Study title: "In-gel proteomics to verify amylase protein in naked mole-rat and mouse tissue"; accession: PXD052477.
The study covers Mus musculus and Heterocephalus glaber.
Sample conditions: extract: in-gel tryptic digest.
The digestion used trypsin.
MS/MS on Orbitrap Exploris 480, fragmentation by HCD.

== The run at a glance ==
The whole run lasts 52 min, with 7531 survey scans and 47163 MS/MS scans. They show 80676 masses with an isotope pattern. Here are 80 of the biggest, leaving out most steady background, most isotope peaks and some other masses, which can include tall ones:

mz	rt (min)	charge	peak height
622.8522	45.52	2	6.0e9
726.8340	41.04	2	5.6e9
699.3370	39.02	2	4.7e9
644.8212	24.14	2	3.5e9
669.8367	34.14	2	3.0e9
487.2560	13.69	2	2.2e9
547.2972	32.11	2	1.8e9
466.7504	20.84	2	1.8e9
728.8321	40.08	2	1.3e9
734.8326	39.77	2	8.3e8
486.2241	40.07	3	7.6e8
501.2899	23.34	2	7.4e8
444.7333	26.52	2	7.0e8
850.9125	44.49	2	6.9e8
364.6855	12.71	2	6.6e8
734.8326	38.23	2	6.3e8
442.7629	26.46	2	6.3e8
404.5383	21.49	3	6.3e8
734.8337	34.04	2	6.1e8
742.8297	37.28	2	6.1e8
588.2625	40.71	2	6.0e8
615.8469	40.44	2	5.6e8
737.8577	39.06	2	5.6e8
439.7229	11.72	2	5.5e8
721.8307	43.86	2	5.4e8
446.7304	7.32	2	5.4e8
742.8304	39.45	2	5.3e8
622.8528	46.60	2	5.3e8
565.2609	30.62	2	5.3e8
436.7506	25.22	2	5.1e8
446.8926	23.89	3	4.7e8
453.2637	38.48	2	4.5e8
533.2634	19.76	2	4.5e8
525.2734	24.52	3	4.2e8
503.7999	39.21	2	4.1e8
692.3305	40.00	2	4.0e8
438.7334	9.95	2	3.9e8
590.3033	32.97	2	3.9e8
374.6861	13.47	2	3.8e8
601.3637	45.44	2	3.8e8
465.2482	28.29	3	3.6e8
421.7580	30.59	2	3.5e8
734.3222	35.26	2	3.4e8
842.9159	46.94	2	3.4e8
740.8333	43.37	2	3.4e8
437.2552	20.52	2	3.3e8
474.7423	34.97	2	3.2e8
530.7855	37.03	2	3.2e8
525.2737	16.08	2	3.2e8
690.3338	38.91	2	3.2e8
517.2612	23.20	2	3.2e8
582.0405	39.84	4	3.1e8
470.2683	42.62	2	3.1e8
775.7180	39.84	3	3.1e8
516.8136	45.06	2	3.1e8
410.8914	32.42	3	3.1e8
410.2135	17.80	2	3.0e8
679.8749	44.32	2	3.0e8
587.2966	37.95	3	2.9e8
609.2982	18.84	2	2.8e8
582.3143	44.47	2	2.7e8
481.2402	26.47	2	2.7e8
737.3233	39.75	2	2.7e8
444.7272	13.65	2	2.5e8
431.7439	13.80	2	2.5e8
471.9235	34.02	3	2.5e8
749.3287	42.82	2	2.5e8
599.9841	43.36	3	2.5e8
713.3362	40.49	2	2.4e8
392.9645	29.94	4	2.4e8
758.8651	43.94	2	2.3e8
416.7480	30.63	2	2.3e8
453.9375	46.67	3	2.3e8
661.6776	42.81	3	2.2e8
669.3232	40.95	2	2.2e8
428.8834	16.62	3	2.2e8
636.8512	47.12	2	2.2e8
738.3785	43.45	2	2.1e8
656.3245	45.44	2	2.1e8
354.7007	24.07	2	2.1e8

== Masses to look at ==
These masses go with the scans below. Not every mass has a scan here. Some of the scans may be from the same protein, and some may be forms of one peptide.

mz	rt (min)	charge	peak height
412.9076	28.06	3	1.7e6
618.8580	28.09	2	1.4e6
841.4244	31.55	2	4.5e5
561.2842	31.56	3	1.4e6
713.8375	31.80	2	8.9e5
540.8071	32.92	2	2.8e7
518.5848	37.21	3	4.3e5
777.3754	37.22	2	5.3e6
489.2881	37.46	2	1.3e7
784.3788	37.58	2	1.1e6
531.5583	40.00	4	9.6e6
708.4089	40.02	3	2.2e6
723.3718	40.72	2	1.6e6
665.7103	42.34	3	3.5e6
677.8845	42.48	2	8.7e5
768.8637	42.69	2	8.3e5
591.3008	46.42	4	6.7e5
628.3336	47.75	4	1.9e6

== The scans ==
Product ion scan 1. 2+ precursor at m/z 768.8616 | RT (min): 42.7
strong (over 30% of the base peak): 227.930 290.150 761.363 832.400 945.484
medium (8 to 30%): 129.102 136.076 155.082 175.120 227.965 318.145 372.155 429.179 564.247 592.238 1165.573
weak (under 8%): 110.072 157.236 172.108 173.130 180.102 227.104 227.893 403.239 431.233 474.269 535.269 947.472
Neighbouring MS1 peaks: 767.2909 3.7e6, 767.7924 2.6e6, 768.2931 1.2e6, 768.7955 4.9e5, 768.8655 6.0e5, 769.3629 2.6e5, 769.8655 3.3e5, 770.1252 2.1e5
Matched peaks:
imm. Y: 136.076
internal-PG: 155.082
y1: 175.120
internal-PE: 227.104
internal-YPG: 318.145
b3: 372.155
b4: 429.179
internal-PGYL: 431.233
y4: 535.269
a5: 564.247
b5: 592.238
y6: 761.363
y7: 832.400
y8: 945.484
y10: 1165.573
Assignment: (pyro)-QYPGYLAPETC(cam)VR, 99%
Protein: Peroxisomal bifunctional enzyme (EHHADH, A0A0P6JVW9, Heterocephalus glaber)

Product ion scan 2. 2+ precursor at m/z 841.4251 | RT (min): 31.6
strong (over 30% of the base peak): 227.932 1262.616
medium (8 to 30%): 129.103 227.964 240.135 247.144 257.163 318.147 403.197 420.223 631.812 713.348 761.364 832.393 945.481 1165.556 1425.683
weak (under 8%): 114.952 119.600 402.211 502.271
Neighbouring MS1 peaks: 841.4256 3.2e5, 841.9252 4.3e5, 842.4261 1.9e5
Relative to scan 1, this peptide measures about 145.13 Da heavier. Shared peaks include scan 1's y6, y7, y8 and y10.
Matched peaks:
b2-NH3: 240.135
b2: 257.163
internal-YPG: 318.147
b3-H2O: 402.211
b3-NH3: 403.197
b3: 420.223
y11^2: 631.812
y12^2: 713.348
y6: 761.364
y7: 832.393
y8: 945.481
y10: 1165.556
y11: 1262.616
y12: 1425.683
Assignment: KQYPGYLAPETC(cam)VR, 90%
Protein: Peroxisomal bifunctional enzyme (EHHADH, A0A0P6JVW9, Heterocephalus glaber)

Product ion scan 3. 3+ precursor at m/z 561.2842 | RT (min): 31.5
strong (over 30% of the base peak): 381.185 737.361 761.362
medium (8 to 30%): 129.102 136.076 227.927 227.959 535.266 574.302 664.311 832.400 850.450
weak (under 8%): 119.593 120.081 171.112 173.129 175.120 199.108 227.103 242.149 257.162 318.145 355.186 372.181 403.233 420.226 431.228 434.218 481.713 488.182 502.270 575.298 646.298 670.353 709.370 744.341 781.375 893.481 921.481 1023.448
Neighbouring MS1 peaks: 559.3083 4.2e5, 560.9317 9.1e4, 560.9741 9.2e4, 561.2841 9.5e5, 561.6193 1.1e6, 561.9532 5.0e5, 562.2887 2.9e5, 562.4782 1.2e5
Same neutral mass as scan 2, in a different charge state and at about the same time. The peaks in common include scan 2's b2, b3, y6 and y7.
Matched peaks:
imm. Y: 136.076
y1: 175.120
internal-PE-CO: 199.108
internal-PE: 227.103
b2: 257.162
internal-YPG: 318.145
y6-H2O^2: 372.181
y6^2: 381.185
b3: 420.226
internal-PGYL: 431.228
y3: 434.218
internal-PETC(cam): 488.182
internal-PGYLA: 502.270
y4: 535.266
b5: 574.302
y5-H2O: 646.298
y5: 664.311
a6: 709.370
b6: 737.361
y6-NH3: 744.341
y6: 761.362
y7: 832.400
b7: 850.450
b8: 921.481
Assignment: KQYPGYLAPETC(cam)VR, 99%
Protein: Peroxisomal bifunctional enzyme (EHHADH, A0A0P6JVW9, Heterocephalus glaber)

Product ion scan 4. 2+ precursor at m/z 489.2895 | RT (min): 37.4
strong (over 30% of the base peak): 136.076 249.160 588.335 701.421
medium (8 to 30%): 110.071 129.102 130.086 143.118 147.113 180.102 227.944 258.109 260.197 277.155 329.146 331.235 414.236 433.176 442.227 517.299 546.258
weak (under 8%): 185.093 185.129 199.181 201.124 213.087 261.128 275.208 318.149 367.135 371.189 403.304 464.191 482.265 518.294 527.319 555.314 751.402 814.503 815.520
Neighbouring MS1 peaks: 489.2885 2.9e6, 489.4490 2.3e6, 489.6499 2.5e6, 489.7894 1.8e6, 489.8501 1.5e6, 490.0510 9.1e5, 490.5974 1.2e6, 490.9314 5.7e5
Matched peaks:
y1-H2O: 129.102
y1-NH3: 130.086
imm. Y: 136.076
y1: 147.113
internal-LA: 185.129
a2: 249.160
internal-AGE: 258.109
y2: 260.197
b2: 277.155
internal-AGEA: 329.146
y3: 331.235
y5: 517.299
b5: 518.294
y6: 588.335
y7: 701.421
y8: 814.503
Assignment: YILAGEALK, 99%
Protein: Peroxisomal bifunctional enzyme (EHHADH, A0A0P6JVW9, Heterocephalus glaber)

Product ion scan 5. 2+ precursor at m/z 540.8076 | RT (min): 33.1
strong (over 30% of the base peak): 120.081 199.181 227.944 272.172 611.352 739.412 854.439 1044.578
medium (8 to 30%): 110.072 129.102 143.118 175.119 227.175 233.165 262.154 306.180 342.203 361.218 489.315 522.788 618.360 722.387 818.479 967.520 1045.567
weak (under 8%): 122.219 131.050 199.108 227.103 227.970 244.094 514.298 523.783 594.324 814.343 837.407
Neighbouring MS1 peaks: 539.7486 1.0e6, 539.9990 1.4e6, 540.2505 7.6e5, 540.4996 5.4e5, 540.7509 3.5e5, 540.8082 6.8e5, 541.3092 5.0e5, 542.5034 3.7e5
Matched peaks:
y1: 175.119
internal-EP-CO: 199.108
a2: 199.181
internal-EP: 227.103
b2: 227.175
internal-DQ: 244.094
y2: 272.172
y5^2: 306.180
b3: 342.203
y4: 514.298
y5-NH3: 594.324
y5: 611.352
y6-NH3: 722.387
y6: 739.412
y7-NH3: 837.407
y7: 854.439
y8: 967.520
Assignment: ILDQPLEPR, 99%
Protein: Peroxisomal bifunctional enzyme (EHHADH, A0A0P6JVW9, Heterocephalus glaber)

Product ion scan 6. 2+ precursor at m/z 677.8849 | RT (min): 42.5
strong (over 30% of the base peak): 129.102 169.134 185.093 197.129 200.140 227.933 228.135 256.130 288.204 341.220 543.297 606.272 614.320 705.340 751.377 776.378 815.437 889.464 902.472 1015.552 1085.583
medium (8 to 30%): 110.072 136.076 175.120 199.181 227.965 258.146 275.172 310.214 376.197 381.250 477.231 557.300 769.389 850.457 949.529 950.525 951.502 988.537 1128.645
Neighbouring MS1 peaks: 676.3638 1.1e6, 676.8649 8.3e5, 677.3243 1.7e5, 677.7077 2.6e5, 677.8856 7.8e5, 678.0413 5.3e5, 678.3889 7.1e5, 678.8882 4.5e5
Matched peaks:
a2: 129.102
y2-NH3: 258.146
y2: 275.172
internal-IPV: 310.214
internal-PVIA: 381.250
y4: 477.231
y10^2: 543.297
y5: 606.272
y6: 705.340
y7: 776.378
y8: 889.464
y9: 988.537
y10: 1085.583
Assignment: VGIPVIAVESDQK, 99%
Protein: Peroxisomal bifunctional enzyme (EHHADH, A0A0P6JVW9, Heterocephalus glaber)

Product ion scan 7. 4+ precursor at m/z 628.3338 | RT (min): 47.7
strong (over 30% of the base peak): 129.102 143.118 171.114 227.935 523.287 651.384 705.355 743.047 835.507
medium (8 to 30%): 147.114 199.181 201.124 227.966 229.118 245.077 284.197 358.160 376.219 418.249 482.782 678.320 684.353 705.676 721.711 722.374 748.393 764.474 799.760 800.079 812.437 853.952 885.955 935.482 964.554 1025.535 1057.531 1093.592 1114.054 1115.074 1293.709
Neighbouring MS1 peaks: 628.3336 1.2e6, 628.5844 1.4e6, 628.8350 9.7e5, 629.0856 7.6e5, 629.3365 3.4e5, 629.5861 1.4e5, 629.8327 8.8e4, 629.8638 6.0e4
Matched peaks:
y1-H2O: 129.102
a2: 143.118
y1: 147.114
b2: 171.114
internal-SL: 201.124
internal-LD: 229.118
internal-DE: 245.077
b3: 284.197
internal-LDE: 358.160
y3: 376.219
y7^2: 418.249
y8^2: 482.782
y4: 523.287
y5: 651.384
y18^3: 705.355
y19^3: 743.047
y13^2: 748.393
y6: 764.474
y21^3: 799.760
y14^2: 812.437
y7: 835.507
y15-CH4SO^2: 853.952
y15^2: 885.955
y16^2: 935.482
y8: 964.554
y18^2: 1057.531
y9: 1093.592
y19^2: 1114.054
y11: 1293.709
Assignment: LGILDEVM(ox)KSDSLEEAIKFTQK, 99%
Protein: Peroxisomal bifunctional enzyme (EHHADH, A0A0P6JVW9, Heterocephalus glaber)

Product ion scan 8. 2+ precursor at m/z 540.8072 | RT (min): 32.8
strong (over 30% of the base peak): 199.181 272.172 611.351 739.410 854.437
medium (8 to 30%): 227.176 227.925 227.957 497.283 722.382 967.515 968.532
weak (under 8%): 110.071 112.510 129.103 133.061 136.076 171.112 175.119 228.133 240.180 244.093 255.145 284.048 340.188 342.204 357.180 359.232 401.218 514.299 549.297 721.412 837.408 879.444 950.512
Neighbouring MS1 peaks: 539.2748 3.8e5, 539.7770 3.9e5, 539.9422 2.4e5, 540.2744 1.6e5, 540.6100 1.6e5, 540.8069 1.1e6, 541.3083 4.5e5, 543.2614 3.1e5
Same precursor as scan 5 and at about the same time. Recurring here: scan 5's b3, y1, y2, y4, y5, y6, y7 and y8.
Matched peaks:
y1: 175.119
a2: 199.181
b2: 227.176
internal-DQ: 244.093
y2-NH3: 255.145
y2: 272.172
internal-PLE: 340.188
b3: 342.204
internal-LDQ: 357.180
y3: 401.218
y4: 514.299
y5: 611.351
y6-NH3: 722.382
y6: 739.410
y7-NH3: 837.408
y7: 854.437
y8: 967.515
Assignment: ILDQPLEPR, 99%
Protein: Peroxisomal bifunctional enzyme (EHHADH, A0A0P6JVW9, Heterocephalus glaber)

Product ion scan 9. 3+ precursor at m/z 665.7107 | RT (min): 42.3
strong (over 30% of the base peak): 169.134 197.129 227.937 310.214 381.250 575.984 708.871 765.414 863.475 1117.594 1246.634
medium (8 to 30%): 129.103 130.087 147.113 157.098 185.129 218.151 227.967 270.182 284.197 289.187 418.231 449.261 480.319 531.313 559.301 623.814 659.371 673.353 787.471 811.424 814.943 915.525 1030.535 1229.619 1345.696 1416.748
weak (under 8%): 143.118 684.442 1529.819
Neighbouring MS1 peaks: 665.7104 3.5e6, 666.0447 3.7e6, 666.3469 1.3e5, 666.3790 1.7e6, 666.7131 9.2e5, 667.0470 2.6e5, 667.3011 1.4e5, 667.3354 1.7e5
Against scan 6, the neutral mass is about 640.36 Da heavier. Shifted by that mass: scan 6's y2 to 915.525 (y8 here), y4 to 1117.594 (y10 here), y5 to 1246.634 (y11 here), y6 to 1345.696 (y12 here), y7 to 1416.748 (y13 here).
Matched peaks:
a2: 129.103
y1-NH3: 130.087
y1: 147.113
b2: 157.098
internal-PV-CO: 169.134
internal-IA: 185.129
internal-PV: 197.129
y2: 218.151
b3: 270.182
internal-VIA: 284.197
y3: 289.187
internal-IPV: 310.214
internal-PVIA: 381.250
y4: 418.231
y8-H2O^2: 449.261
internal-PVIAV: 480.319
y5: 531.313
y10^2: 559.301
y16^3: 575.984
y11^2: 623.814
y6: 659.371
y12^2: 673.353
y13^2: 708.871
y14^2: 765.414
y7: 787.471
y15^2: 814.943
y16^2: 863.475
y8: 915.525
y10: 1117.594
y11-NH3: 1229.619
y11: 1246.634
y12: 1345.696
y13: 1416.748
y14: 1529.819
Assignment: VGIPVIAVESDQKQLEAAK, 99%
Protein: Peroxisomal bifunctional enzyme (EHHADH, A0A0P6JVW9, Heterocephalus glaber)

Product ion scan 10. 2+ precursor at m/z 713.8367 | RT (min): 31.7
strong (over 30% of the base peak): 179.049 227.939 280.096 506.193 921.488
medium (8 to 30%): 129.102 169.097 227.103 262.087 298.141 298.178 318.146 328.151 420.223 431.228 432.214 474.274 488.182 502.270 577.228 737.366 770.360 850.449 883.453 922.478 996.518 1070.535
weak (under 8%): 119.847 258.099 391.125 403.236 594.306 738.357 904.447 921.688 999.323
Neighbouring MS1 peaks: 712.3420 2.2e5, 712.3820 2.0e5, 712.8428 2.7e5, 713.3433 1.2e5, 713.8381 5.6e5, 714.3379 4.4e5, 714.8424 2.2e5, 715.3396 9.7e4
Against scan 3, this peptide measures about 255.17 Da lighter. The peaks in common include that scan's b3, b6, b7 and b8. Moved by the same mass: scan 3's y3 to 179.049 (y1 here), y4 to 280.096 (y2 here), y6 to 506.193 (y4 here), y7 to 577.228 (y5 here).
Matched peaks:
internal-AP: 169.097
y1: 179.049
internal-PE: 227.103
y2-H2O: 262.087
y2: 280.096
internal-APE: 298.141
internal-YPG: 318.146
internal-PET: 328.151
y3-H2O: 391.125
b3: 420.223
internal-PGYL: 431.228
y4-H2O: 488.182
internal-PGYLA: 502.270
y4: 506.193
y5: 577.228
b6: 737.366
b7: 850.449
b8-NH3: 904.447
b8: 921.488
Assignment: KQYPGYLAPETC(cam), 99%
Protein: Peroxisomal bifunctional enzyme (EHHADH, A0A0P6JVW9, Heterocephalus glaber)

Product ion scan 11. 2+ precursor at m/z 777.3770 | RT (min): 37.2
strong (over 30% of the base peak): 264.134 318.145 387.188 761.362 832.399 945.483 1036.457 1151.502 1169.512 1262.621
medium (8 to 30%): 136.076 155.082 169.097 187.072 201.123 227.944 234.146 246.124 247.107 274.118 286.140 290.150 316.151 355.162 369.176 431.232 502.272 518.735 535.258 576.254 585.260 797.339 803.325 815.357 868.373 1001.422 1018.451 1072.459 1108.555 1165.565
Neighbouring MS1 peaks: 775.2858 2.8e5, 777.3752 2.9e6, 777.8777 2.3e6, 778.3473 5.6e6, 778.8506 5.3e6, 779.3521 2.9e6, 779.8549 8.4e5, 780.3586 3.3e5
Compared with scan 1, the neutral mass is about 17.03 Da heavier. Recurring here: scan 1's y6, y7, y8 and y10.
Matched peaks:
imm. Y: 136.076
a2: 264.134
b2-H2O: 274.118
internal-YPG: 318.145
internal-PGYL: 431.232
y6: 761.362
y7: 832.399
y8: 945.483
y9: 1108.555
y10: 1165.565
y11: 1262.621
Assignment: QYPGYLAPETC(cam)VR, 99%
Protein: Peroxisomal bifunctional enzyme (EHHADH, A0A0P6JVW9, Heterocephalus glaber)

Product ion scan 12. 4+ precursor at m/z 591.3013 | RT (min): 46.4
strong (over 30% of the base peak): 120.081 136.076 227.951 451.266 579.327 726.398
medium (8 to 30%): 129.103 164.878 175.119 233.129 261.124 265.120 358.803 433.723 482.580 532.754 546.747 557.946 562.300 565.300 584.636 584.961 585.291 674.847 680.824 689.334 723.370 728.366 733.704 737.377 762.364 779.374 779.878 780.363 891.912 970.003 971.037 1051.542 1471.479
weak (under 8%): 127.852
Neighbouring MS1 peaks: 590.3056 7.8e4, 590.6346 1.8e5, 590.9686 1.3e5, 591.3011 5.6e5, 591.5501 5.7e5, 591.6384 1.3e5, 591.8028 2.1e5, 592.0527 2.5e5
Matched peaks:
imm. F: 120.081
imm. Y: 136.076
y1: 175.119
a2: 233.129
b2: 261.124
y3: 451.266
y4-NH3: 562.300
y4: 579.327
y5: 726.398
y17^3: 733.704
b12^2: 762.364
y15^2: 970.003
y16^2: 1051.542
Assignment: YPYEEGIRKEEELFQYLR, 90%
Protein: Peroxisomal bifunctional enzyme (EHHADH, A0A0P6JVW9, Heterocephalus glaber)

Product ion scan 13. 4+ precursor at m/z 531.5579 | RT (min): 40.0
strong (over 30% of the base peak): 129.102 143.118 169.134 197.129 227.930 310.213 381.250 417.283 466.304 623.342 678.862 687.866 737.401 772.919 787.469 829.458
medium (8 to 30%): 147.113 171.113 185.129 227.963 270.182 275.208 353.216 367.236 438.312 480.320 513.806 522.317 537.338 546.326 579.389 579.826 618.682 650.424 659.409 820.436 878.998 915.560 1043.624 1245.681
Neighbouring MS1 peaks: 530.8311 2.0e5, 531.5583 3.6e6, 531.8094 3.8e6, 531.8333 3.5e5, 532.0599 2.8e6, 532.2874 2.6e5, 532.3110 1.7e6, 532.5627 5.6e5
Against scan 9, this peptide measures about 128.09 Da heavier. The peaks in common include scan 9's b3 and y1. Shifted by that mass: scan 9's y3 to 417.283 (y4 here), y4 to 546.326 (y5 here), y5 to 659.409 (y6 here), y6 to 787.469 (y7 here), y7 to 915.560 (y8 here).
Matched peaks:
a2: 129.102
internal-GI-CO: 143.118
y1: 147.113
internal-PV-CO: 169.134
internal-GI: 171.113
internal-IA: 185.129
internal-PV: 197.129
b3: 270.182
y2: 275.208
internal-IPV: 310.213
b4: 367.236
internal-PVIA: 381.250
y4: 417.283
b5: 466.304
internal-PVIAV: 480.320
y9-NH3^2: 513.806
y9^2: 522.317
y5: 546.326
b6: 579.389
y10^2: 579.826
y17^3: 618.682
y11^2: 623.342
b7: 650.424
y6: 659.409
y12-H2O^2: 678.862
y12^2: 687.866
y13^2: 737.401
y14^2: 772.919
y7: 787.469
y15^2: 829.458
y16^2: 878.998
y8: 915.560
y9: 1043.624
y11: 1245.681
Assignment: VGIPVIAVESDQKQLEAAKK, 99%
Protein: Peroxisomal bifunctional enzyme (EHHADH, A0A0P6JVW9, Heterocephalus glaber)

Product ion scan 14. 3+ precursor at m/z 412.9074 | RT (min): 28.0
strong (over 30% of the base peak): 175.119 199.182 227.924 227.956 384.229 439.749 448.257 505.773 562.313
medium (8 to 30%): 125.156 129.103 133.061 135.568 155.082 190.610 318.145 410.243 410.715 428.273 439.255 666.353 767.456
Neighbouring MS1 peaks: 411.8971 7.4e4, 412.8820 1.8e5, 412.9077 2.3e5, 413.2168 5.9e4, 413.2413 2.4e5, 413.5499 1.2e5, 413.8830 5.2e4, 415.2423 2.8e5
Compared with scan 5, the neutral mass is about 156.10 Da heavier. The peaks in common include that scan's y1. Shifted by that mass, divided by the ion's charge: scan 5's y2 to 428.273 (y3 here), y5 to 767.456 (y6 here), y5^2 to 384.229 (y6^2 here).
Matched peaks:
y1: 175.119
a2: 199.182
y6^2: 384.229
y3: 428.273
y7-H2O^2: 439.255
y7-NH3^2: 439.749
y7^2: 448.257
y8^2: 505.773
y9^2: 562.313
y6: 767.456
Assignment: ILDQPLEPRR, 99%
Protein: Peroxisomal bifunctional enzyme (EHHADH, A0A0P6JVW9, Heterocephalus glaber)

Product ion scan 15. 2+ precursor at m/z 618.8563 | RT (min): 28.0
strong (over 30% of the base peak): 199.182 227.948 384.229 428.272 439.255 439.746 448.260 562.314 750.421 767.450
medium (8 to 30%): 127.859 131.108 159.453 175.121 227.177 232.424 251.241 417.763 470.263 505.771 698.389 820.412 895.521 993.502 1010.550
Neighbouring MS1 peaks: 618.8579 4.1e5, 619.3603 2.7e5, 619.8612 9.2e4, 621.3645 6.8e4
The same neutral mass as scan 14, in a different charge state and at about the same time. The peaks in common include that scan's y1, y3, y6, y6^2, y7^2, y8^2 and y9^2.
Matched peaks:
y1: 175.121
a2: 199.182
b2: 227.177
y6^2: 384.229
y3: 428.272
y7-H2O^2: 439.255
y7-NH3^2: 439.746
y7^2: 448.260
b4: 470.263
y8^2: 505.771
y9^2: 562.314
y6-NH3: 750.421
y6: 767.450
y7: 895.521
y8-NH3: 993.502
y8: 1010.550
Assignment: ILDQPLEPRR, 99%
Protein: Peroxisomal bifunctional enzyme (EHHADH, A0A0P6JVW9, Heterocephalus glaber)

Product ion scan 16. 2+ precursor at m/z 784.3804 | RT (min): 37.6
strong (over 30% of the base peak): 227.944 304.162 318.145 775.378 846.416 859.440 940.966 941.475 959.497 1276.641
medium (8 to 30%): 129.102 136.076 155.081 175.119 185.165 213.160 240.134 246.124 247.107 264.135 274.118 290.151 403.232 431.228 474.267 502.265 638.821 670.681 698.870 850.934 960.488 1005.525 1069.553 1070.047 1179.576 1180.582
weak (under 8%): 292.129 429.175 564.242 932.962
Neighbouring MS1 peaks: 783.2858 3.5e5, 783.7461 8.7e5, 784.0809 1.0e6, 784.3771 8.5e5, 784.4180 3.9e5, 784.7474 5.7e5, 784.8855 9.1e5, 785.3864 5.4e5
Relative to scan 11, the neutral mass is about 14.01 Da heavier. Moved by the same mass: scan 11's y6 to 775.378, y7 to 846.416, y8 to 959.497, y10 to 1179.576, y11 to 1276.641.
Matched peaks:
imm. Y: 136.076
internal-PG: 155.081
y1: 175.119
a2: 264.135
b2-H2O: 274.118
b2: 292.129
internal-YPG: 318.145
b4-NH3: 429.175
internal-PGYL: 431.228
internal-PGYLA: 502.265
y11^2: 638.821
y6: 775.378
y7: 846.416
y8: 959.497
y10: 1179.576
y10 13C: 1180.582
y11: 1276.641
Assignment: QYPGYLAPETC(pam)VR, 70%
Protein: Peroxisomal bifunctional enzyme (EHHADH, A0A0P6JVW9, Heterocephalus glaber), if the peptide is right

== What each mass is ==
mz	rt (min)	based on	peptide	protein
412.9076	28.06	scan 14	ILDQPLEPRR	EHHADH
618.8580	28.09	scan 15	ILDQPLEPRR	EHHADH
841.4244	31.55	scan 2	KQYPGYLAPETC(cam)VR	EHHADH
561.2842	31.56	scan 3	KQYPGYLAPETC(cam)VR	EHHADH
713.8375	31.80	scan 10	KQYPGYLAPETC(cam)	EHHADH
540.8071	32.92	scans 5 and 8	ILDQPLEPR	EHHADH
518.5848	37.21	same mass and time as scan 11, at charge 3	QYPGYLAPETC(cam)VR	EHHADH
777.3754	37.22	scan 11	QYPGYLAPETC(cam)VR	EHHADH
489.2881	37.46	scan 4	YILAGEALK	EHHADH
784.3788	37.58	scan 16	QYPGYLAPETC(pam)VR (uncertain)	EHHADH, if the peptide is right
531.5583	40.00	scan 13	VGIPVIAVESDQKQLEAAKK	EHHADH
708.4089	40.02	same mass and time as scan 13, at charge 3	VGIPVIAVESDQKQLEAAKK	EHHADH
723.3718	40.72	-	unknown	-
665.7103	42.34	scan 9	VGIPVIAVESDQKQLEAAK	EHHADH
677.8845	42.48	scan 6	VGIPVIAVESDQK	EHHADH
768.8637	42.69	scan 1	(pyro)-QYPGYLAPETC(cam)VR	EHHADH
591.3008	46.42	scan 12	YPYEEGIRKEEELFQYLR	EHHADH
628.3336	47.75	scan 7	LGILDEVM(ox)KSDSLEEAIKFTQK	EHHADH

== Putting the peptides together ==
- Scans 1, 2, 3, 4, 5, 6, 7, 8, 9, 10, 11, 12, 13, 14 and 15: 11 peptides of Peroxisomal bifunctional enzyme (EHHADH, A0A0P6JVW9, Heterocephalus glaber). These scans cover residues 157-197, 222-235, 243-260 and 319-338 of its 724 residues. Scan 16 may belong here too.